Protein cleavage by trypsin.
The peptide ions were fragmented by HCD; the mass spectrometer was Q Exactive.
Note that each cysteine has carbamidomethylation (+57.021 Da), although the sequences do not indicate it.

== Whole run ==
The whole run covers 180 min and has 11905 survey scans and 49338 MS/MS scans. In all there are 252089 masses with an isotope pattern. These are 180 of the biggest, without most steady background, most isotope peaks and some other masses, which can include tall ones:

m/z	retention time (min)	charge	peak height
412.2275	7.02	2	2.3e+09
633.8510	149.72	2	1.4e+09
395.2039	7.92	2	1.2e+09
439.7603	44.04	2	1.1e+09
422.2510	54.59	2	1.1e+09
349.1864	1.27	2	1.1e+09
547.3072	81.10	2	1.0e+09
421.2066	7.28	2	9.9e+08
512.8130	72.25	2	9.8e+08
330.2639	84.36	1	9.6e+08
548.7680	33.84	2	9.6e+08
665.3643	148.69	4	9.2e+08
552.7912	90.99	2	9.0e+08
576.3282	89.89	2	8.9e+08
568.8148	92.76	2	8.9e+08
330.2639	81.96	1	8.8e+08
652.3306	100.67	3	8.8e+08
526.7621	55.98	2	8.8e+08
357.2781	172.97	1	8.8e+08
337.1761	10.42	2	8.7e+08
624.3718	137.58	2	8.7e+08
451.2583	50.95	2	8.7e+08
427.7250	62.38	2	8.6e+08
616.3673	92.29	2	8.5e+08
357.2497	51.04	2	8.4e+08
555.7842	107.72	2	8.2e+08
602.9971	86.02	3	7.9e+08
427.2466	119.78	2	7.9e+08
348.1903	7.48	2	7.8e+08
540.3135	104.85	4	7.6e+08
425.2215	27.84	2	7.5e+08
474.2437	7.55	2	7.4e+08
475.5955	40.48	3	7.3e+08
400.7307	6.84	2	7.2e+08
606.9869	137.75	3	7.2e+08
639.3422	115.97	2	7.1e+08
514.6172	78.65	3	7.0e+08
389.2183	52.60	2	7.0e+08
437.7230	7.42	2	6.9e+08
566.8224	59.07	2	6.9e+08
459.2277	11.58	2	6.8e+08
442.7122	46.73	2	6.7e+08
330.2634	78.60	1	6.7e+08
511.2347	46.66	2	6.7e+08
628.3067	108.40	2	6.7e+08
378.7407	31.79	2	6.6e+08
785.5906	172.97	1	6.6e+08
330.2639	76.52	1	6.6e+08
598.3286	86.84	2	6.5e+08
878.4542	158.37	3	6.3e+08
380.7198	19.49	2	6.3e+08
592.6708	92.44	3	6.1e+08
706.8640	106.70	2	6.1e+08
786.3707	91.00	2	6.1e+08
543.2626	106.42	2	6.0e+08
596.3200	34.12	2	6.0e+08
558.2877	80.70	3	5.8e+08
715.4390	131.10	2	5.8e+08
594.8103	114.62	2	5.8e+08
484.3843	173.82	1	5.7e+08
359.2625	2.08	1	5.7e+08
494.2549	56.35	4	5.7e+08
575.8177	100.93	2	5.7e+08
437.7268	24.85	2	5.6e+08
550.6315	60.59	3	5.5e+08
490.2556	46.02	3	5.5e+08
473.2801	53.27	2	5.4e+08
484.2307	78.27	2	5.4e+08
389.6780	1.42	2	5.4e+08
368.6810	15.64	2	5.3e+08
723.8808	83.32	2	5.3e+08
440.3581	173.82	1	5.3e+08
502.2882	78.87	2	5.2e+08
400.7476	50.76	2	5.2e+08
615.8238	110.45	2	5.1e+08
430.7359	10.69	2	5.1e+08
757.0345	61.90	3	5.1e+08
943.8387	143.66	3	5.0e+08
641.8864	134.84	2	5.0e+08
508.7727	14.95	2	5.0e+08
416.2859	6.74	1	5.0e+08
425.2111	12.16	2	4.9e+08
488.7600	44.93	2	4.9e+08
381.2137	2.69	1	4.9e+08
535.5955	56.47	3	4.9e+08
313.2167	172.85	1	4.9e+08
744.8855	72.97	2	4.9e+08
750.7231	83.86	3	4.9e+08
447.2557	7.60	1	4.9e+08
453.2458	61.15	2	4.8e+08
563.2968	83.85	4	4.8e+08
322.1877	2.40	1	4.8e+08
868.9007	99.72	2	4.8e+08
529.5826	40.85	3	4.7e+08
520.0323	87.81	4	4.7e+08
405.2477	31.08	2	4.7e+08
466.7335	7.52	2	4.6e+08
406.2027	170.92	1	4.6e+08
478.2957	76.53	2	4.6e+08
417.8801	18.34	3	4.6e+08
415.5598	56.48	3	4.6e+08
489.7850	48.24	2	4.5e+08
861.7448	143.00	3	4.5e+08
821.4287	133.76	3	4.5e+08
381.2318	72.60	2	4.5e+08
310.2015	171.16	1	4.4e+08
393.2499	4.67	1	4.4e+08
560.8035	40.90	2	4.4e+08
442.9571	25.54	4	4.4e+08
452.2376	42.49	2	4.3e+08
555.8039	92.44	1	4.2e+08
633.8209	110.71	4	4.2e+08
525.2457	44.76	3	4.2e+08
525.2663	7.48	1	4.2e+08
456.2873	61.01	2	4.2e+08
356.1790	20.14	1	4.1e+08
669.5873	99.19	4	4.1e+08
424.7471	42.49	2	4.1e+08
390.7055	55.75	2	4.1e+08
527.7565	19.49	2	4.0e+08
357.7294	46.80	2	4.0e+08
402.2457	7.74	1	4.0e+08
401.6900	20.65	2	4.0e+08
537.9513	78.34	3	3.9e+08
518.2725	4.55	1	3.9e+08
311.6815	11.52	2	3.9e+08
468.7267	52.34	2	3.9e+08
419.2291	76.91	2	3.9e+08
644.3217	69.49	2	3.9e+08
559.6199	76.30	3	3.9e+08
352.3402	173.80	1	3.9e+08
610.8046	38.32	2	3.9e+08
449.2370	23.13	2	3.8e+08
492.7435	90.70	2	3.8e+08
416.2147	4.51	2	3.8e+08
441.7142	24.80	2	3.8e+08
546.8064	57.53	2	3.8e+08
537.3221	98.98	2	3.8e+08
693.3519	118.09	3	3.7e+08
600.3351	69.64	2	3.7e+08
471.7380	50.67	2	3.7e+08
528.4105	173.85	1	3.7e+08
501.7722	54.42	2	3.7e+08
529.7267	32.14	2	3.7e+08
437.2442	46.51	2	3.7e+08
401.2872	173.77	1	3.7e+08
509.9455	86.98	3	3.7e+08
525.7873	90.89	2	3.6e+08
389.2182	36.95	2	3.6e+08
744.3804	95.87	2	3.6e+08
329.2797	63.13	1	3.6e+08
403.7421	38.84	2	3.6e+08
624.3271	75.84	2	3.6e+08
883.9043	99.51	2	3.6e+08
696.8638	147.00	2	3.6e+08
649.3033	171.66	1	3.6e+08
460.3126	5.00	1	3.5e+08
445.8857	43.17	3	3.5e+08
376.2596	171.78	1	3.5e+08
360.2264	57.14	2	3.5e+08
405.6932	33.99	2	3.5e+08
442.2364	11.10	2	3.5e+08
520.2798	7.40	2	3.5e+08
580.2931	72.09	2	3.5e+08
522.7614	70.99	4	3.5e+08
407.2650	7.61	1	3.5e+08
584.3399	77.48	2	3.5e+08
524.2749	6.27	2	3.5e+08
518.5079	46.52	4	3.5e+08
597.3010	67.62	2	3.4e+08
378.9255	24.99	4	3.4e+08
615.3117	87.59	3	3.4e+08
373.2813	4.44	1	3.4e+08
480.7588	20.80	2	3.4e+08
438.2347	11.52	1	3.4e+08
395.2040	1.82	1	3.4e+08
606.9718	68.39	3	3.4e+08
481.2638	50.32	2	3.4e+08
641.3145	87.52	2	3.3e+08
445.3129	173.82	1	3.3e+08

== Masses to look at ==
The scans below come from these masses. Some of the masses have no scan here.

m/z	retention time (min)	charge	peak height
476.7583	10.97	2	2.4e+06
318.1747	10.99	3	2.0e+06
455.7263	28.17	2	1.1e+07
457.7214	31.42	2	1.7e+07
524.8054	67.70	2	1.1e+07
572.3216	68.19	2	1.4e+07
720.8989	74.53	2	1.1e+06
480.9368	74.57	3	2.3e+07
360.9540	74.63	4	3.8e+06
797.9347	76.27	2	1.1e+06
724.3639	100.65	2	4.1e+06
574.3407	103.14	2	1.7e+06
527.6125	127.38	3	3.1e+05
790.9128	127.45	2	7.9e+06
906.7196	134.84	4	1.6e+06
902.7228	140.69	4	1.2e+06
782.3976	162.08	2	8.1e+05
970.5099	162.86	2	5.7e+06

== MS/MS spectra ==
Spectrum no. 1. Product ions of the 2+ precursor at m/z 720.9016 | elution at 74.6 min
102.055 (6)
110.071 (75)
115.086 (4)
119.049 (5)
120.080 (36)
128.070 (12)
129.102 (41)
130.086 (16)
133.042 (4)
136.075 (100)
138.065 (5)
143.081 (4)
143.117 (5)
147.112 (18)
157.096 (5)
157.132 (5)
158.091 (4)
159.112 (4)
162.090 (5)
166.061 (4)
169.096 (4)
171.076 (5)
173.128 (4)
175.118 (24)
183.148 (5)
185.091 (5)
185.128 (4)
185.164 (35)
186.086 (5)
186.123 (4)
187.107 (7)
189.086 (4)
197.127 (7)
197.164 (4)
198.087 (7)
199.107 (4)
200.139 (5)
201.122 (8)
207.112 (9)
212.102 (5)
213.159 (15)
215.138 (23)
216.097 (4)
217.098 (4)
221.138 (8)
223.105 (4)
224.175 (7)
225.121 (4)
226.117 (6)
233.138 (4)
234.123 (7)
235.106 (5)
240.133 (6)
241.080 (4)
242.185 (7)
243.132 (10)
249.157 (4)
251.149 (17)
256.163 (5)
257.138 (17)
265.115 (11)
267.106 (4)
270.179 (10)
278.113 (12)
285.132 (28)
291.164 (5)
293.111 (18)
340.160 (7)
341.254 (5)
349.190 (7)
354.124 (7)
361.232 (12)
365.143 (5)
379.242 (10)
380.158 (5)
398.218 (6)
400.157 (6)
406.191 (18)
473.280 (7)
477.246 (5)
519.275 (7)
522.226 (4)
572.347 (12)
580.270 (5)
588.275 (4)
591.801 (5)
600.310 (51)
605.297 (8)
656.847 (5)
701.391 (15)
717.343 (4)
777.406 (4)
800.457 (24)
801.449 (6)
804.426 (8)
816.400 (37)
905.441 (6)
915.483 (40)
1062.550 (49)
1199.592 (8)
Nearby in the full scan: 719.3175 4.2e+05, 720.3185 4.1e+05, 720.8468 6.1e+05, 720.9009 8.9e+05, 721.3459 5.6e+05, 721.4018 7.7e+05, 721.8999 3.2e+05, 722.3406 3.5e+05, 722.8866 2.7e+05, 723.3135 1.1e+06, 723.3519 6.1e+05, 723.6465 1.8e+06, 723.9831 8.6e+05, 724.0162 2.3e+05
Likeliest peptide: KLHFDVEVANIR
Conf.: confident
Labelled peaks: 102.06 imm E; 110.07 imm H; 120.08 imm F; 158.09 y1-NH3; 175.12 y1; 224.18 b2-H2O; 242.19 b2; 361.23 b3-H2O; 379.24 b3; 398.22 LHF internal; 400.16 HFD internal; 473.28 y4; 572.35 y5; 600.31 y10 2+; 656.85 y11 2+; 701.39 y6; 800.46 y7; 915.48 y8; 1062.55 y9

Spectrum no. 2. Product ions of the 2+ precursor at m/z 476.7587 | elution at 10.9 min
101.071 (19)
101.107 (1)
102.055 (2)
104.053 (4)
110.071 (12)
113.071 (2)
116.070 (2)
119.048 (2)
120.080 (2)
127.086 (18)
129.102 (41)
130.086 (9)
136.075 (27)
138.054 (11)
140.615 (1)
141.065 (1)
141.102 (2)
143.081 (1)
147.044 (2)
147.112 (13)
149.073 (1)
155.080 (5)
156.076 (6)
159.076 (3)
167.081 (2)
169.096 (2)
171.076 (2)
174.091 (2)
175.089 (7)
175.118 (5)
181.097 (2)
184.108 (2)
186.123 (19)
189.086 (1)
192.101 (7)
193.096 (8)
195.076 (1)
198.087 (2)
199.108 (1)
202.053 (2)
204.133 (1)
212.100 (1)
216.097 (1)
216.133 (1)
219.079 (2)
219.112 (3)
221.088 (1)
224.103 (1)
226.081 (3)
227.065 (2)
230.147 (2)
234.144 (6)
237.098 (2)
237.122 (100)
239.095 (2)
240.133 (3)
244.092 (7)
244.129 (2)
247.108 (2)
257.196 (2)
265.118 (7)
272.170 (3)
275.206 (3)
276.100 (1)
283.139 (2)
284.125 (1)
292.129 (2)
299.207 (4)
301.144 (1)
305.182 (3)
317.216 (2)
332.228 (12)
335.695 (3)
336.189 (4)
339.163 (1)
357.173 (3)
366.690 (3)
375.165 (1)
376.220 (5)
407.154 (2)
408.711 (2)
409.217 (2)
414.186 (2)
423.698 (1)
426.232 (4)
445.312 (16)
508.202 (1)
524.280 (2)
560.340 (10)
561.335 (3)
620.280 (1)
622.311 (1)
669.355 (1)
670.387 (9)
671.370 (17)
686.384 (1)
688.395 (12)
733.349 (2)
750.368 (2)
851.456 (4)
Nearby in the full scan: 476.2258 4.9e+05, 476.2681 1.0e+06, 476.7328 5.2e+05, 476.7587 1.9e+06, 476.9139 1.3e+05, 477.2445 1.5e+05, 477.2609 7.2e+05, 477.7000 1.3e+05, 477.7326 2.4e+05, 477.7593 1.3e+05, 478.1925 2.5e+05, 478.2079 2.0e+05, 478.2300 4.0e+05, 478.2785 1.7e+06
Likeliest peptide: TYQDIGKK
Conf.: confident
Labelled peaks: 101.07 imm Q; 101.11 imm K; 129.10 y1-H2O; 130.09 y1-NH3; 136.08 imm Y; 147.11 y1; 186.12 GK internal; 216.10 QD-CO internal; 237.12 a2; 244.09 QD internal; 247.11 b2-H2O; 257.20 y2-H2O; 265.12 b2; 275.21 y2; 292.13 YQ internal; 299.21 IGK internal; 332.23 y3; 335.70 y6-H2O 2+; 336.19 y6-NH3 2+; 357.17 QDI internal; 375.17 b3-H2O; 407.15 YQD internal; 426.23 y7 2+; 445.31 y4; 508.20 b4; 560.34 y5; 670.39 y6-H2O; 671.37 y6-NH3; 688.40 y6; 851.46 y7

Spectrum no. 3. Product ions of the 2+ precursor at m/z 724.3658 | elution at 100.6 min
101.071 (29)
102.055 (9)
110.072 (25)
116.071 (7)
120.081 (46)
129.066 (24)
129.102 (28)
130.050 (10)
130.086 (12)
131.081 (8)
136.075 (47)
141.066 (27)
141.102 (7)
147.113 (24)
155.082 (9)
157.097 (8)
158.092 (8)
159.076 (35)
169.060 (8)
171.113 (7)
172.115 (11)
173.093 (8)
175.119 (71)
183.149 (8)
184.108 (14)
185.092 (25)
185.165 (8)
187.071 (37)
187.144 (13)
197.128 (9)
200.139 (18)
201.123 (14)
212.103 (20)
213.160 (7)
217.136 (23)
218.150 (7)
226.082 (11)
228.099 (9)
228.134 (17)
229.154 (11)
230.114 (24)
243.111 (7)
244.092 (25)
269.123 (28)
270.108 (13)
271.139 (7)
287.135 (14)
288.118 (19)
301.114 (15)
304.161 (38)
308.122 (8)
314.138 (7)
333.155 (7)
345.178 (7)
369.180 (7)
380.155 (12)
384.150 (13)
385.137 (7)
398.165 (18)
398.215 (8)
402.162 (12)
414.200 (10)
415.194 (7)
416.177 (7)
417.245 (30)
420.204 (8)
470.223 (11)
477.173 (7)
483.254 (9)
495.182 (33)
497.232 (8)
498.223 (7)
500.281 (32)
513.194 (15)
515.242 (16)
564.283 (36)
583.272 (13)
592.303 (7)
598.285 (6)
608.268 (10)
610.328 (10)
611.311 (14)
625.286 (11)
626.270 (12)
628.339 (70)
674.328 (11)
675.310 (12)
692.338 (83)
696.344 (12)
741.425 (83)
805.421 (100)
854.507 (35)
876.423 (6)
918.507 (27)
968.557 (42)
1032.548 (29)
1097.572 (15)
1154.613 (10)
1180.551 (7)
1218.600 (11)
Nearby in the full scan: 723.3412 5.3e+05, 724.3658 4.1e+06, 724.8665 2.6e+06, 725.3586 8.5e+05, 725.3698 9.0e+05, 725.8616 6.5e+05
Likeliest peptide: GATGENLLQM[+15.9949]LER
Conf.: confident
Labelled peaks: 101.07 a2; 102.06 imm E; 129.07 b2; 158.09 y1-NH3; 175.12 y1; 212.10 b3-H2O; 230.11 b3; 269.12 b4-H2O; 270.11 TGE-H2O internal; 287.14 b4; 288.12 TGE internal; 301.11 GEN internal; 304.16 y2; 398.17 b5-H2O; 402.16 TGEN internal; 414.20 GENL internal; 416.18 b5; 417.25 y3; 500.28 y4-CH4SO; 513.19 b6-NH3; 564.28 y4; 628.34 y5-CH4SO; 674.33 y5-H2O; 675.31 y5-NH3; 692.34 y5; 741.43 y6-CH4SO; 805.42 y6; 854.51 y7-CH4SO; 918.51 y7; 968.56 y8-CH4SO; 1032.55 y8; 1154.61 y10-CH4SO

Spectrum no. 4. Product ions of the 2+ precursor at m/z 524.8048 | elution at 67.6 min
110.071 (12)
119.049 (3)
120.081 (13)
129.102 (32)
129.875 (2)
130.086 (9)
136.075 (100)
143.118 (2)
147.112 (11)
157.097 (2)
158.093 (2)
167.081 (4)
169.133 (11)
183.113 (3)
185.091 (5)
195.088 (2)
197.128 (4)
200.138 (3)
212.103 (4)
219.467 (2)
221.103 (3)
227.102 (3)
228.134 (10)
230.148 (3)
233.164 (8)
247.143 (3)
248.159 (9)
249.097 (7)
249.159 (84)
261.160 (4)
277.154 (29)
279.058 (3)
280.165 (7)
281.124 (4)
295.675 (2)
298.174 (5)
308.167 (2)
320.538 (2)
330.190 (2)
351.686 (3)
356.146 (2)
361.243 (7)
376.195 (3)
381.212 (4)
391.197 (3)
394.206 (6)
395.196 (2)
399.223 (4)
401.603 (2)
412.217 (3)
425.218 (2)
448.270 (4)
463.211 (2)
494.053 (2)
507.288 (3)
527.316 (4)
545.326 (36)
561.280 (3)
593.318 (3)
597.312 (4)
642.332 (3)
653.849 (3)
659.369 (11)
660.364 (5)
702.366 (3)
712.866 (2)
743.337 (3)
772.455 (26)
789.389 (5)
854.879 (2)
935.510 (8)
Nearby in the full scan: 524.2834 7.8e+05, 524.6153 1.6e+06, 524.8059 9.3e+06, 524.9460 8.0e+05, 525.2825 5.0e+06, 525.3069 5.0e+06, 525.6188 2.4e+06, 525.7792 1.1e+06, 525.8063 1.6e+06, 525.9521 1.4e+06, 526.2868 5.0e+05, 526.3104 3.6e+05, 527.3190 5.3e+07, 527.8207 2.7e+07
Likeliest peptide: LYLNPSLTK
Conf.: confident
Labelled peaks: 129.10 y1-H2O; 130.09 y1-NH3; 136.08 imm Y; 147.11 y1; 157.10 PS-CO internal; 167.08 PS-H2O internal; 185.09 PS internal; 200.14 LN-CO internal; 212.10 NP internal; 228.13 LN internal; 230.15 y2-H2O; 248.16 y2; 249.16 a2; 277.15 b2; 280.17 PSL-H2O internal; 298.17 PSL internal; 330.19 y6 2+; 361.24 y3; 391.20 YLN internal; 399.22 PSLT internal; 412.22 LNPS internal; 448.27 y4; 527.32 y5-H2O; 545.33 y5; 659.37 y6; 772.46 y7; 935.51 y8

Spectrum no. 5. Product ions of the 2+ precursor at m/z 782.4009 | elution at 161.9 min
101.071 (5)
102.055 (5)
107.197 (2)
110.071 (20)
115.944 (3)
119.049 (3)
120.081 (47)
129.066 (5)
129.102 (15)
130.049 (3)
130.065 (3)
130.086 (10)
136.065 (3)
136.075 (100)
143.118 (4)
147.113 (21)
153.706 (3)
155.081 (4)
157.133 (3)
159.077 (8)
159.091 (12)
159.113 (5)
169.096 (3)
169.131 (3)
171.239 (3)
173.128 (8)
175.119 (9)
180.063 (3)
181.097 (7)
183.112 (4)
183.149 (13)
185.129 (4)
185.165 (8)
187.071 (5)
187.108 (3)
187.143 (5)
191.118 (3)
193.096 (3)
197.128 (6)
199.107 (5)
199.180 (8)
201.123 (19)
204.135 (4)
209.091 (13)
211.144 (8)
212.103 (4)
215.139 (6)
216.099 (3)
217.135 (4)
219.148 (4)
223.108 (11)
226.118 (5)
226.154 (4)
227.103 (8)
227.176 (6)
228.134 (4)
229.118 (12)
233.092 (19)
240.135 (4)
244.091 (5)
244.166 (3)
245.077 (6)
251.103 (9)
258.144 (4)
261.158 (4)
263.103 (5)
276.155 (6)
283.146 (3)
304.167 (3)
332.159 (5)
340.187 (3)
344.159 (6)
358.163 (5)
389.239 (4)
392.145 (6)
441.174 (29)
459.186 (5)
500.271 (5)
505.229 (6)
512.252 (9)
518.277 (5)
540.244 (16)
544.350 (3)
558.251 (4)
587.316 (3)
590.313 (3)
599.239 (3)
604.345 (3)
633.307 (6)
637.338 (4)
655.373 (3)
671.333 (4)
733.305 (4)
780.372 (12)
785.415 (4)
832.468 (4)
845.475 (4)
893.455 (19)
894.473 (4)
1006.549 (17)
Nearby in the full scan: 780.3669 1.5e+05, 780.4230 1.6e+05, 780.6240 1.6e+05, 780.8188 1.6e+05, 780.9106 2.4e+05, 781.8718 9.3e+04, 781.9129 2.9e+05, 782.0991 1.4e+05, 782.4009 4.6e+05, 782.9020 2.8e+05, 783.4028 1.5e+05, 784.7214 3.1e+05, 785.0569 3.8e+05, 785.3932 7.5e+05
Likeliest peptide: [-17.0265]-QPYSVILFDEIEK
Conf.: confident
Labelled peaks: 101.07 imm Q; 102.06 imm E; 120.08 imm F; 129.10 y1-H2O; 130.09 y1-NH3; 136.08 imm Y; 147.11 y1; 159.11 SV-CO internal; 169.10 SV-H2O internal; 181.10 a2; 187.11 SV internal; 199.18 IL-CO internal; 209.09 b2; 223.11 YS-CO internal; 227.18 IL internal; 233.09 YS-H2O internal; 245.08 DE internal; 251.10 YS internal; 258.14 y2-H2O; 261.16 LF internal; 263.10 FD internal; 276.16 y2; 344.16 a3; 389.24 y3; 392.15 FDE internal; 441.17 b4-H2O; 459.19 b4; 500.27 y4-H2O; 505.23 LFDE internal; 518.28 y4; 540.24 b5-H2O; 558.25 b5; 633.31 y5; 671.33 b6; 780.37 y6; 893.46 y7; 1006.55 y8

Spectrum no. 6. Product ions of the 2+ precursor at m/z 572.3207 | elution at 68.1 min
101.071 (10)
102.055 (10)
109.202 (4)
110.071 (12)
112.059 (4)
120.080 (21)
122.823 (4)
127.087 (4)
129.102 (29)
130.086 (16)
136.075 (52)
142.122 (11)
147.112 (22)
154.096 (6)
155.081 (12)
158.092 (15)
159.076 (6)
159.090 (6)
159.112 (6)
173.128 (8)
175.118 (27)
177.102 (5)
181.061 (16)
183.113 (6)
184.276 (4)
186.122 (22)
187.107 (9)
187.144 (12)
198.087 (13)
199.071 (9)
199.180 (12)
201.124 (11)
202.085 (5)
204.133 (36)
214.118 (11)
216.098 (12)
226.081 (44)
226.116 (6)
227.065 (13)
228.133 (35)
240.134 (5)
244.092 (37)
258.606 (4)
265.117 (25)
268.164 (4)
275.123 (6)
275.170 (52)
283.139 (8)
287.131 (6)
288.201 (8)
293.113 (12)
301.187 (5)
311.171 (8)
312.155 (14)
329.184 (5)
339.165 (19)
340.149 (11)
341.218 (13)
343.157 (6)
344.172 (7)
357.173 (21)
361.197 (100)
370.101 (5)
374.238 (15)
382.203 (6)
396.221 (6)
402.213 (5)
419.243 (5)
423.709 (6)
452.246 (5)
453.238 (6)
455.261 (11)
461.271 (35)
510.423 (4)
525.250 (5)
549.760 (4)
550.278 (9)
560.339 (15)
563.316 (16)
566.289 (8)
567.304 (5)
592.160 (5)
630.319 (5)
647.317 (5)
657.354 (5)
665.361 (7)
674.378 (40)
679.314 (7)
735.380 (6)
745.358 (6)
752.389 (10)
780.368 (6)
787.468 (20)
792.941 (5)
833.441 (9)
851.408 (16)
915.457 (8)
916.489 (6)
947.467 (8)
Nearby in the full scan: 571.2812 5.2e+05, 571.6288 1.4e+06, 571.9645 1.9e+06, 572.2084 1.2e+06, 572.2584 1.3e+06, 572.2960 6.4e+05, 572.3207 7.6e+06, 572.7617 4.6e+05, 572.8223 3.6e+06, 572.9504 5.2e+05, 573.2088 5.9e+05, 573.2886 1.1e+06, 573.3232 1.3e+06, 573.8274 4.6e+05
Likeliest peptide: QDIINVSVAGK
Conf.: confident
Labelled peaks: 101.07 a1; 129.10 y1-H2O; 130.09 y1-NH3; 147.11 y1; 186.12 y2-H2O; 187.11 y2-NH3; 204.13 y2; 216.10 a2; 226.08 b2-H2O; 227.07 b2-NH3; 228.13 VAG internal; 244.09 b2; 275.17 y3; 329.18 a3; 339.17 b3-H2O; 340.15 b3-NH3; 341.22 IIN internal; 357.17 b3; 374.24 y4; 452.25 b4-H2O; 453.24 b4-NH3; 461.27 y5; 560.34 y6; 563.32 precursor-H2O 2+; 566.29 b5-H2O; 657.35 y7-NH3; 665.36 b6-H2O; 674.38 y7; 752.39 b7-H2O; 787.47 y8

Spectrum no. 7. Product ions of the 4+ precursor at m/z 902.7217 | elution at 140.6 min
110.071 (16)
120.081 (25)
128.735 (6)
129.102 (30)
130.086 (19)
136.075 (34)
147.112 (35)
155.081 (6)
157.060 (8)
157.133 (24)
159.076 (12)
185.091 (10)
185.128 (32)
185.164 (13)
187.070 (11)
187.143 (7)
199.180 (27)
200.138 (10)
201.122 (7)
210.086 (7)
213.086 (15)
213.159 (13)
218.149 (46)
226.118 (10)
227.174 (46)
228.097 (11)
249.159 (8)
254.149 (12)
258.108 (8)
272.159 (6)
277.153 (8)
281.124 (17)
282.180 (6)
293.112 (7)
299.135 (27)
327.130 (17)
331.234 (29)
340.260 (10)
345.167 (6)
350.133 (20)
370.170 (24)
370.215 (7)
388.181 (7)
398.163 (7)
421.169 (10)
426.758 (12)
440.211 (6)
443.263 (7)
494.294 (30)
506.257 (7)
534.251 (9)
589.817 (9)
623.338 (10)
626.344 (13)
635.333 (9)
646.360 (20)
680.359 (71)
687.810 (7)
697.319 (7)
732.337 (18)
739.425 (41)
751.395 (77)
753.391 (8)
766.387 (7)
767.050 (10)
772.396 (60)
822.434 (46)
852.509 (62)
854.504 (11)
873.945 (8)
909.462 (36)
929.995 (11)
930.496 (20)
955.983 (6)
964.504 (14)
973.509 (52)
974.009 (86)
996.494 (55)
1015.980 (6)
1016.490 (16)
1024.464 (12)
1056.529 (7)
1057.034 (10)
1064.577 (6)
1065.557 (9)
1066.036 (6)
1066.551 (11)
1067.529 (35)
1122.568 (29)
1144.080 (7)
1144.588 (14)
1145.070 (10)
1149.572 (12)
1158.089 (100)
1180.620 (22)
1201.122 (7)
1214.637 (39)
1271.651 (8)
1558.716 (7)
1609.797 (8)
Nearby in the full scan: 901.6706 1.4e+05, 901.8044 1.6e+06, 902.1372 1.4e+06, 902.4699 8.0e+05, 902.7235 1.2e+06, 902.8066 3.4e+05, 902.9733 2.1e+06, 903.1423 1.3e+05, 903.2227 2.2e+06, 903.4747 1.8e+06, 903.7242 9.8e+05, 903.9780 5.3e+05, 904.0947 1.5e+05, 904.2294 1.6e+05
Likeliest peptide: GMRPLAILPDNITTDHLSPSNAILASSAAGEYLAK
Conf.: confident
Labelled peaks: 110.07 imm H; 129.10 y1-H2O; 130.09 y1-NH3; 136.08 imm Y; 147.11 y1; 157.13 LA-CO internal; 159.08 AS internal; 185.09 SP internal; 185.13 LA internal; 187.07 GE internal; 199.18 IL-CO internal; 200.14 y2-H2O; 201.12 y2-NH3; 213.09 PD internal; 218.15 y2; 227.17 IL internal; 249.16 YL-CO internal; 254.15 LAS-H2O internal; 258.11 AGE internal; 272.16 LAS internal; 277.15 YL internal; 281.12 PSN-H2O internal; 282.18 PLA internal; 293.11 EY internal; 299.14 PSN internal; 327.13 PDN internal; 331.23 y3; 345.17 b3; 350.13 GEY internal; 370.17 PSNA internal; 370.22 b7 2+; 421.17 AGEY internal; 426.76 b8 2+; 440.21 LPDN internal; 494.29 y4; 589.82 b11 2+; 623.34 y5; 626.34 b6; 646.36 b12 2+; 680.36 y6; 739.43 b7; 751.40 y7; 772.40 b22 3+; 822.43 y8; 852.51 b8; 909.46 y9; 930.00 b17 2+; 930.50 b17 2+ M+1; 964.50 b18-H2O 2+; 973.51 b18 2+; 974.01 b18 2+ M+1; 996.49 y10; 1057.03 b20-NH3 2+; 1064.58 b10; 1065.56 b20 2+; 1067.53 y11; 1122.57 b21 2+; 1149.57 b22-NH3 2+; 1158.09 b22 2+; 1180.62 y12; 1214.64 b23 2+

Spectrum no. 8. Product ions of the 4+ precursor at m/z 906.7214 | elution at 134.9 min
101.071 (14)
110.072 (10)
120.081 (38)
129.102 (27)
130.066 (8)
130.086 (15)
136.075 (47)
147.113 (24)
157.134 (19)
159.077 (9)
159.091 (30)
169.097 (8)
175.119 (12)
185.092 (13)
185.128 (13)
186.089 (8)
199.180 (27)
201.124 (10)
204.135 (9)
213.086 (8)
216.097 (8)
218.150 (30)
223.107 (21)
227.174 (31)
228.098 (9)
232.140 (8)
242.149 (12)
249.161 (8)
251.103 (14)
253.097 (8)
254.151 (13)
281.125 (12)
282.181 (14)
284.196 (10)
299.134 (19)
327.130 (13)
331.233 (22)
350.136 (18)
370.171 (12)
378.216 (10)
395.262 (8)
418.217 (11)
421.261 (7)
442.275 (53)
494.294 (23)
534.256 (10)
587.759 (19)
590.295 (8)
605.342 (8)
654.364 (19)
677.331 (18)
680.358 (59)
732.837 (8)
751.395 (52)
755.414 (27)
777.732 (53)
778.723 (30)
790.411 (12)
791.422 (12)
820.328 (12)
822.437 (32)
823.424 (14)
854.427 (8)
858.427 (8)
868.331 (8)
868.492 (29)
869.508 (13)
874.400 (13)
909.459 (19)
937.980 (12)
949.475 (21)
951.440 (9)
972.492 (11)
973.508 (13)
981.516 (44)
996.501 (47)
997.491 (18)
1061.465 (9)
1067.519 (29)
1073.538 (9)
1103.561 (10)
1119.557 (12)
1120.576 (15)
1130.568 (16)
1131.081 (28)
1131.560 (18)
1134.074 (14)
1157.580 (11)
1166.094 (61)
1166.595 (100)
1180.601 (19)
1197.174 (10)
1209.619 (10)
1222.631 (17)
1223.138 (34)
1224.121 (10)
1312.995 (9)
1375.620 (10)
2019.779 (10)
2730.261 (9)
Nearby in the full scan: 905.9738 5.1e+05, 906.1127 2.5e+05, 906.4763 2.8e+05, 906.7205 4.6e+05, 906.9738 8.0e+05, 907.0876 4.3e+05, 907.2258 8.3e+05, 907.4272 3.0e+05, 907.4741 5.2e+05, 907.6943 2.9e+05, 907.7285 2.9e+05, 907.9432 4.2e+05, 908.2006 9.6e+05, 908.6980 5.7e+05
Against scan 7, the neutral mass is about 16.00 Da heavier. Shared peaks include scan 7's y4, y6, y7, y8, y9, y10, y11 and y12. Shifted by that mass, divided by the ion's charge: that scan's b7 to 755.41, b7 2+ to 378.22, b8 to 868.49, b12 2+ to 654.36, b17 2+ to 937.98.
Likeliest peptide: GM[+15.9949]RPLAILPDNITTDHLSPSNAILASSAAGEYLAK
Conf.: confident
Labelled peaks: 110.07 imm H; 129.10 y1-H2O; 130.09 y1-NH3; 136.08 imm Y; 147.11 y1; 157.13 LA-CO internal; 159.08 AS internal; 185.09 SP internal; 185.13 LA internal; 186.09 NA internal; 199.18 IL-CO internal; 201.12 y2-NH3; 213.09 PD internal; 218.15 y2; 227.17 IL internal; 281.13 PSN-H2O internal; 282.18 PLA internal; 299.13 PSN internal; 327.13 PDN internal; 331.23 y3; 350.14 GEY internal; 370.17 PSNA internal; 378.22 b7 2+; 395.26 PLAI internal; 494.29 y4; 654.36 b12 2+; 680.36 y6; 751.40 y7; 755.41 b7; 777.73 b22 3+; 822.44 y8; 823.42 y17-NH3 2+; 868.49 b8; 909.46 y9; 937.98 b17 2+; 972.49 b18-H2O 2+; 981.52 b18 2+; 996.50 y10; 1067.52 y11; 1073.54 b20 2+; 1130.57 b21 2+; 1157.58 b22-NH3 2+; 1166.09 b22 2+; 1166.60 b22 2+ M+1; 1180.60 y12; 1222.63 b23 2+; 1223.14 b23 2+ M+1

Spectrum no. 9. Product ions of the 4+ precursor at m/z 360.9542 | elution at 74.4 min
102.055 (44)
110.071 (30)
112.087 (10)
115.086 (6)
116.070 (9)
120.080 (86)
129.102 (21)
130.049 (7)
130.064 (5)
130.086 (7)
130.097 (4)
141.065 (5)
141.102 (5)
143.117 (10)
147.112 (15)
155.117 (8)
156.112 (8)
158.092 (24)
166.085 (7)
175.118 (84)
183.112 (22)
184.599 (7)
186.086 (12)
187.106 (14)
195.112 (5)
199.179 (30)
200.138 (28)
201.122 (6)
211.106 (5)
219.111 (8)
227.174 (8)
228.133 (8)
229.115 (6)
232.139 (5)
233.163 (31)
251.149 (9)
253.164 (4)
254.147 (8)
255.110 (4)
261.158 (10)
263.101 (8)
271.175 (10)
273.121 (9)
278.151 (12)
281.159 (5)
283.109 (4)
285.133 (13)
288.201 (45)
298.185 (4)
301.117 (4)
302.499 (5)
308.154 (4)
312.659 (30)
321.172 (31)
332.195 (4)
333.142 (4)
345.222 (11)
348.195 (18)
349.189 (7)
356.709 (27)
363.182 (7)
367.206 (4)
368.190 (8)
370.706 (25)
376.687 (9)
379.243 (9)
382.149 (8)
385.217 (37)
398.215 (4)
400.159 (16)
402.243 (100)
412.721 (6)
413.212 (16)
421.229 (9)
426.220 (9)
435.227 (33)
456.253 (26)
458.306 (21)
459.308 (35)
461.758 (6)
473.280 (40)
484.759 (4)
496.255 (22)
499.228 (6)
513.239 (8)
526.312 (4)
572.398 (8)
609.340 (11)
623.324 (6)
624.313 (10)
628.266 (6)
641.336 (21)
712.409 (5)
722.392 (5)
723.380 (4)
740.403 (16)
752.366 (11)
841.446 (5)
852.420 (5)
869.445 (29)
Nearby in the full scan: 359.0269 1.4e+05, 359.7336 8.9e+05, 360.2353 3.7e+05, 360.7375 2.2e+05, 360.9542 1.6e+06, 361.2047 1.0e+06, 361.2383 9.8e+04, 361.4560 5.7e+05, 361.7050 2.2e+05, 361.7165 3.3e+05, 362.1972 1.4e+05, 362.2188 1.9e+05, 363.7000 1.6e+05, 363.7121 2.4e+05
Same neutral mass as scan 1, at another charge and at about the same time. Recurring here: that scan's b3, y1 and y4.
Likeliest peptide: KLHFDVEVANIR
Conf.: confident
Labelled peaks: 102.06 imm E; 110.07 imm H; 112.09 imm R-NH3; 120.08 imm F; 158.09 y1-NH3; 175.12 y1; 186.09 AN internal; 200.14 NI-CO internal; 201.12 VE-CO internal; 211.11 VE-H2O internal; 228.13 NI internal; 229.12 VE internal; 251.15 LH internal; 263.10 FD internal; 271.18 y2-NH3; 285.13 HF internal; 288.20 y2; 312.66 b5-NH3 2+; 321.17 b5 2+; 370.71 b6 2+; 379.24 b3; 385.22 y3-NH3; 398.22 LHF internal; 400.16 HFD internal; 402.24 y3; 426.22 b7-H2O 2+; 435.23 b7 2+; 456.25 y4-NH3; 473.28 y4; 484.76 b8 2+; 499.23 HFDV internal; 513.24 LHFD internal; 526.31 b4; 623.32 b5-H2O; 624.31 b5-NH3; 641.34 b5; 712.41 a6; 722.39 b6-H2O; 723.38 b6-NH3; 740.40 b6; 841.45 a7; 852.42 b7-NH3; 869.45 b7

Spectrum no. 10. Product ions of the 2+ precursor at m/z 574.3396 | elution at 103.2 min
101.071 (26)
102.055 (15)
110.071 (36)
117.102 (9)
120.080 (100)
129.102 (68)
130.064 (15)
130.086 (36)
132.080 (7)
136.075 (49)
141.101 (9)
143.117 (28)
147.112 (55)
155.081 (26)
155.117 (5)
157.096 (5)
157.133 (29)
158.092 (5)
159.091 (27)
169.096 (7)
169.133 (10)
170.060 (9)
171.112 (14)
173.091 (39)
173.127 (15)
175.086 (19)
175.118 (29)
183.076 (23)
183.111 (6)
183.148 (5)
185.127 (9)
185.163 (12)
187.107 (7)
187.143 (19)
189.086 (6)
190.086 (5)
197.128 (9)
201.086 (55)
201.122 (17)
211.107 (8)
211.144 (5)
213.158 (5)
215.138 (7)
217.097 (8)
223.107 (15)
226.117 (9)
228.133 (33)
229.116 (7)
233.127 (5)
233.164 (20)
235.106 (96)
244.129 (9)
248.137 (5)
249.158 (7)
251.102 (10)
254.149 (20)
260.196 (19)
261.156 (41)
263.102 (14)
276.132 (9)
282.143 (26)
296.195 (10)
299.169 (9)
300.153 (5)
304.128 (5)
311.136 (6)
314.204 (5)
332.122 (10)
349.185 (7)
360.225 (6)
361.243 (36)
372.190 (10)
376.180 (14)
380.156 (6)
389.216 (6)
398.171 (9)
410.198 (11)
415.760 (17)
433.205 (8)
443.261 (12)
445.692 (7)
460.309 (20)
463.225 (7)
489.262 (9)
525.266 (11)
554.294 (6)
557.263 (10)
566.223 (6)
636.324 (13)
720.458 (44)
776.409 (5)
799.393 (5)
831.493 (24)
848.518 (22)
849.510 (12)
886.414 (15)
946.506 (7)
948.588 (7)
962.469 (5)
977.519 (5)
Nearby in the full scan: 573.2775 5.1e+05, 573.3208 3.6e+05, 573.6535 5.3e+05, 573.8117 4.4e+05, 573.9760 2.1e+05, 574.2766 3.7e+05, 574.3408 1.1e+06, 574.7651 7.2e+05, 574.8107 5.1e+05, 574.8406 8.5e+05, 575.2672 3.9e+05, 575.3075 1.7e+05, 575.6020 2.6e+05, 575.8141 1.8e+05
Likeliest peptide: EAVQFLVTIK
Conf.: confident
Labelled peaks: 101.07 imm Q; 102.06 a1; 120.08 imm F; 129.10 y1-H2O; 130.09 y1-NH3; 147.11 y1; 173.09 a2; 183.08 b2-H2O; 201.09 b2; 260.20 y2; 282.14 b3-H2O; 296.20 LVT-H2O internal; 299.17 AVQ internal; 300.15 b3; 314.20 LVT internal; 360.23 FLV internal; 361.24 y3; 389.22 QFL internal; 410.20 b4-H2O; 415.76 y7-H2O 2+; 460.31 y4; 557.26 b5-H2O; 720.46 y6; 831.49 y7-NH3; 848.52 y7

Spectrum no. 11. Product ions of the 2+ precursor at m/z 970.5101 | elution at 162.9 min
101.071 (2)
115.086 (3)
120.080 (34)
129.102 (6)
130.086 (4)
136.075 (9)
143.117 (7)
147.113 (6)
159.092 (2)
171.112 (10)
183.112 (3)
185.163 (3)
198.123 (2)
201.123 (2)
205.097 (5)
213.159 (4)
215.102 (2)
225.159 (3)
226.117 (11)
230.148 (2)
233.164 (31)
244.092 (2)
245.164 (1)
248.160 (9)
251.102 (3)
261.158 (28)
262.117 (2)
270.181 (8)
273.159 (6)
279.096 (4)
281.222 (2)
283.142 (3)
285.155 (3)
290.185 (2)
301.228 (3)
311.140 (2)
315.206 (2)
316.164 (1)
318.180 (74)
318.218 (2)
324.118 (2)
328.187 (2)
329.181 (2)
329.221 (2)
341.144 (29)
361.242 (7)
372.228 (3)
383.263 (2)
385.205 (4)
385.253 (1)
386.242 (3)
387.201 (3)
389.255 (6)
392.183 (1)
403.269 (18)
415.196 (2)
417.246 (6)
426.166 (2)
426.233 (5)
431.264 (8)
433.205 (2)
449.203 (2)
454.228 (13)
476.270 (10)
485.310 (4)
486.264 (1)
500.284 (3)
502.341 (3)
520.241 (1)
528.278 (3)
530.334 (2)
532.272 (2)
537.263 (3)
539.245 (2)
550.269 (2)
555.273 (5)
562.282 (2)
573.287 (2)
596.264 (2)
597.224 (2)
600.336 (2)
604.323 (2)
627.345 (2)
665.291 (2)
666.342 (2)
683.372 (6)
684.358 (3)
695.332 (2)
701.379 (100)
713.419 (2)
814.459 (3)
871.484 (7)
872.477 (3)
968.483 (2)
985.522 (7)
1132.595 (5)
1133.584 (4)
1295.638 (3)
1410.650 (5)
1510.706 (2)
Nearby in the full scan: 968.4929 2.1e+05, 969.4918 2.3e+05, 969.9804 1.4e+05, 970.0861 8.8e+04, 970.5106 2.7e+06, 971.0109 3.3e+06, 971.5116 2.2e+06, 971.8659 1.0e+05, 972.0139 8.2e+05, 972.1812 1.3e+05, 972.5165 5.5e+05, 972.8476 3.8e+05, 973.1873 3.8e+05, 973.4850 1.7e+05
Likeliest peptide: LFGLVDYFNGIPQDLTK
Conf.: confident
Labelled peaks: 101.07 imm Q; 120.08 imm F; 129.10 y1-H2O; 130.09 y1-NH3; 136.08 imm Y; 143.12 GL-CO internal; 147.11 y1; 171.11 GL internal; 185.16 LV-CO internal; 198.12 PQ-CO internal; 205.10 FG internal; 213.16 LV internal; 215.10 VD internal; 226.12 PQ internal; 230.15 y2-H2O; 233.16 a2; 244.09 QD internal; 248.16 y2; 251.10 DY-CO internal; 261.16 b2; 262.12 FN internal; 270.18 GLV internal; 279.10 DY internal; 283.14 YF-CO internal; 285.16 NGI internal; 290.19 a3; 311.14 YF internal; 318.18 b3; 328.19 LVD internal; 341.14 PQD internal; 361.24 y3; 385.21 GLVD internal; 403.27 a4; 417.25 FGLV internal; 426.17 DYF internal; 431.26 b4; 454.23 IPQD internal; 476.27 y4; 530.33 b5; 555.27 PQDLT internal; 604.32 y5; 627.35 b6-H2O; 683.37 y6-H2O; 684.36 y6-NH3; 701.38 y6; 814.46 y7; 871.48 y8; 985.52 y9; 1132.60 y10; 1295.64 y11

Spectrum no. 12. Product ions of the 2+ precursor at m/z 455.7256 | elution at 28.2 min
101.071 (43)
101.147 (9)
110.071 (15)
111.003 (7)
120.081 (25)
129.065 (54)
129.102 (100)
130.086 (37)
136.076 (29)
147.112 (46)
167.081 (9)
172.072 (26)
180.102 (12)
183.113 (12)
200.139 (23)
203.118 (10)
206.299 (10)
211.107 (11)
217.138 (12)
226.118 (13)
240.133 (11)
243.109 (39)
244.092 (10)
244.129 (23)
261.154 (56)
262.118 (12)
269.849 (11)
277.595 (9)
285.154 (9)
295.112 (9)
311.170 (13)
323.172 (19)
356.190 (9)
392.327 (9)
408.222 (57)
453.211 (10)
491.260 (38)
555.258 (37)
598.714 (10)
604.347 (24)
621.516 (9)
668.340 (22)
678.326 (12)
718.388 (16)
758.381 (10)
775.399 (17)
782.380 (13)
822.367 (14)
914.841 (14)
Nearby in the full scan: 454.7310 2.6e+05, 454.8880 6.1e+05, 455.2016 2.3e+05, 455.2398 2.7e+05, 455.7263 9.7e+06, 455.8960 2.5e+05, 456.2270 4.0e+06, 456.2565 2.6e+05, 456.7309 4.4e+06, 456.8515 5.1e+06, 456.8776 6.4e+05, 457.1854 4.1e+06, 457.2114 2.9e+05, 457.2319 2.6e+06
Likeliest peptide: AGNLM[+15.9949]FNK
Conf.: confident
Labelled peaks: 101.07 a2; 120.08 imm F; 129.07 b2; 129.10 y1-H2O; 130.09 y1-NH3; 147.11 y1; 172.07 GN internal; 243.11 b3; 244.13 y2-NH3; 261.15 y2; 262.12 FN internal; 285.15 GNL internal; 295.11 M[+15.9949]F internal; 356.19 b4; 408.22 y3; 491.26 y4-CH4SO; 555.26 y4; 604.35 y5-CH4SO; 668.34 y5; 718.39 y6-CH4SO; 782.38 y6

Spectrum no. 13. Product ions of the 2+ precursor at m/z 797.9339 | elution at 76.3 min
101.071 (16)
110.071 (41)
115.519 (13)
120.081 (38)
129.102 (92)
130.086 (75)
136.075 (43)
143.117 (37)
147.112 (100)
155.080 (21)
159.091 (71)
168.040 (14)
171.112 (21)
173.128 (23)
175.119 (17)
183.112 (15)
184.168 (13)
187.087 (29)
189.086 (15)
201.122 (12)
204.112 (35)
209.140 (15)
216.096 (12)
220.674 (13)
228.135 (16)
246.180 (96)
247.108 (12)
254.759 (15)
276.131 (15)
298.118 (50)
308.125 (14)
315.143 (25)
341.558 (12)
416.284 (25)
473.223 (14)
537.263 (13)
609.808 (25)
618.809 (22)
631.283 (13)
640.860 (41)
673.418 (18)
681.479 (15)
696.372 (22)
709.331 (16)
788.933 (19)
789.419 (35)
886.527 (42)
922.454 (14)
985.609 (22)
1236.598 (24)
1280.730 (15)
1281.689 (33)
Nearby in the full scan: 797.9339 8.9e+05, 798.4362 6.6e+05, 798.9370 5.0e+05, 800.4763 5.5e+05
Likeliest peptide: WQGTHVNVSGIGIVK
Conf.: confident
Labelled peaks: 101.07 imm Q; 110.07 imm H; 129.10 y1-H2O; 130.09 y1-NH3; 143.12 GI-CO internal; 147.11 y1; 159.09 imm W; 171.11 GI internal; 228.14 GIG internal; 246.18 y2; 298.12 b2-NH3; 315.14 b2; 416.28 y4; 473.22 b4; 609.81 b12-H2O 2+; 618.81 b12 2+; 640.86 y13 2+; 673.42 y7; 696.37 y14-NH3 2+; 709.33 b6; 788.93 precursor-H2O 2+; 789.42 precursor-NH3 2+; 886.53 y9; 922.45 b8; 985.61 y10; 1236.60 b12; 1280.73 y13

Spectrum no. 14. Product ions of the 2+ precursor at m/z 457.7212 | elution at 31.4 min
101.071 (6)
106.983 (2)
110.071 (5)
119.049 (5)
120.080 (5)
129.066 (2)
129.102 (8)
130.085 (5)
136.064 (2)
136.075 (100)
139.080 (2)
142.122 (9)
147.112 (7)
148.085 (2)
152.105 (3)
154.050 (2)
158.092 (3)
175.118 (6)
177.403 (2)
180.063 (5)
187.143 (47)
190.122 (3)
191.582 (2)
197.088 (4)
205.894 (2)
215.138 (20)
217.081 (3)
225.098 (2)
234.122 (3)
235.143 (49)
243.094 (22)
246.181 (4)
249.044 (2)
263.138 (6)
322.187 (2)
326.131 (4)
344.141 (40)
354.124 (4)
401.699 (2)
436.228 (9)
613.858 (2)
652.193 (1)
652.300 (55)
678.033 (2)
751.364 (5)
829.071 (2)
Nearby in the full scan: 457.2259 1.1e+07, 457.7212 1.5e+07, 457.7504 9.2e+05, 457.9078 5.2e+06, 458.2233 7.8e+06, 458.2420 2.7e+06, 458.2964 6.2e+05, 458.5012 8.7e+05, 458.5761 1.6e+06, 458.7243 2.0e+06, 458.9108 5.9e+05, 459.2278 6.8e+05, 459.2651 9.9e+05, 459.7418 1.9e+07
Likeliest peptide: YVSENFR
Conf.: fairly confident
Labelled peaks: 120.08 imm F; 136.08 imm Y; 158.09 y1-NH3; 175.12 y1; 217.08 SE internal; 235.14 a2; 263.14 b2; 322.19 y2; 436.23 y3; 652.30 y5; 751.36 y6

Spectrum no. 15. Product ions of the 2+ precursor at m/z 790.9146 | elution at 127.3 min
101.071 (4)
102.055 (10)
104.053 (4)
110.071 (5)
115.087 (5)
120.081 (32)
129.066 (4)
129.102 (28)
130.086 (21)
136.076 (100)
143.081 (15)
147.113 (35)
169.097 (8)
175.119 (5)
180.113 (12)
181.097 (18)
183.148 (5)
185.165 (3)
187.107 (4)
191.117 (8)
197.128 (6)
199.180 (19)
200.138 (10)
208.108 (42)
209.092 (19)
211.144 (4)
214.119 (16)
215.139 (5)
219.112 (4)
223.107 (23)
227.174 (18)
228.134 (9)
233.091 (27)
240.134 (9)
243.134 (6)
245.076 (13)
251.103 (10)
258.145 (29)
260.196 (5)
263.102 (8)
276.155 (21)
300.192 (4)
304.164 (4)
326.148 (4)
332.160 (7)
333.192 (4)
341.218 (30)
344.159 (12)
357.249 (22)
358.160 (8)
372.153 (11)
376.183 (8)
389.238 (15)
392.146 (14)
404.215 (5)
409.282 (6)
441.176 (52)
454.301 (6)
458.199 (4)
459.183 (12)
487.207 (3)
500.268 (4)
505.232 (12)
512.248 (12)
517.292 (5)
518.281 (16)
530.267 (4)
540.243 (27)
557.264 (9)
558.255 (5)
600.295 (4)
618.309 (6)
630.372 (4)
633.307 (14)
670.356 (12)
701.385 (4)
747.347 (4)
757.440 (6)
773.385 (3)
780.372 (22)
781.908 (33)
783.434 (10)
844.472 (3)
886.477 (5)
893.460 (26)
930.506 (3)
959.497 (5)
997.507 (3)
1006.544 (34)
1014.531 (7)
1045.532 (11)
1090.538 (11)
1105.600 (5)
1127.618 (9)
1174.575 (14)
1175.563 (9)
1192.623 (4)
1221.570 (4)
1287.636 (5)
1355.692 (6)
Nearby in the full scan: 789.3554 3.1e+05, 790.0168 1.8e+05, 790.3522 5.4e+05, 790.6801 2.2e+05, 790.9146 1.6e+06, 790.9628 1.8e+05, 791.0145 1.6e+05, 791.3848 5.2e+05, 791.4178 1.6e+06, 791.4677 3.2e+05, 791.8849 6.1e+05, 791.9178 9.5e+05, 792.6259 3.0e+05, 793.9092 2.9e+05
Relative to scan 5, this peptide measures about 17.03 Da heavier. The peaks in common include that scan's y1, y2, y3, y4, y5, y6, y7 and y8.
Likeliest peptide: QPYSVILFDEIEK
Conf.: confident
Labelled peaks: 101.07 a1; 102.06 imm E; 120.08 imm F; 129.10 y1-H2O; 130.09 y1-NH3; 136.08 imm Y; 147.11 y1; 169.10 SV-H2O internal; 187.11 SV internal; 199.18 IL-CO internal; 208.11 b2-H2O; 209.09 b2-NH3; 215.14 EI-CO internal; 223.11 YS-CO internal; 227.17 IL internal; 233.09 YS-H2O internal; 243.13 EI internal; 245.08 DE internal; 251.10 YS internal; 258.15 y2-H2O; 263.10 FD internal; 276.16 y2; 300.19 SVI internal; 358.16 DEI internal; 372.15 b3-NH3; 376.18 LFD internal; 389.24 y3; 392.15 FDE internal; 458.20 b4-H2O; 459.18 b4-NH3; 500.27 y4-H2O; 518.28 y4; 557.26 b5-H2O; 558.26 b5-NH3; 633.31 y5; 670.36 b6-H2O; 780.37 y6; 781.91 precursor-H2O 2+; 783.43 b7-H2O; 893.46 y7; 930.51 b8-H2O; 1006.54 y8; 1045.53 b9-H2O; 1105.60 y9; 1174.58 b10-H2O; 1175.56 b10-NH3; 1355.69 y11

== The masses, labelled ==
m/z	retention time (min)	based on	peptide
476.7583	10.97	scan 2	TYQDIGKK
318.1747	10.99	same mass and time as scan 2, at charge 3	TYQDIGKK
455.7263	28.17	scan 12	AGNLM[+15.9949]FNK
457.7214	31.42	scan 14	YVSENFR
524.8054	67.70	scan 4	LYLNPSLTK
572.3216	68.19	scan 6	QDIINVSVAGK
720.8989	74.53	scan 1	KLHFDVEVANIR
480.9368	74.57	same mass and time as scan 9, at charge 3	KLHFDVEVANIR
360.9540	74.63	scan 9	KLHFDVEVANIR
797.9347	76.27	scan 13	WQGTHVNVSGIGIVK
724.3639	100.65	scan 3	GATGENLLQM[+15.9949]LER
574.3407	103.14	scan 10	EAVQFLVTIK
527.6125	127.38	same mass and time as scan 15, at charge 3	QPYSVILFDEIEK
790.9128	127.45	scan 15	QPYSVILFDEIEK
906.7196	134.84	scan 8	GM[+15.9949]RPLAILPDNITTDHLSPSNAILASSAAGEYLAK
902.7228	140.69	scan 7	GMRPLAILPDNITTDHLSPSNAILASSAAGEYLAK
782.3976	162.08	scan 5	[-17.0265]-QPYSVILFDEIEK
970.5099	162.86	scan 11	LFGLVDYFNGIPQDLTK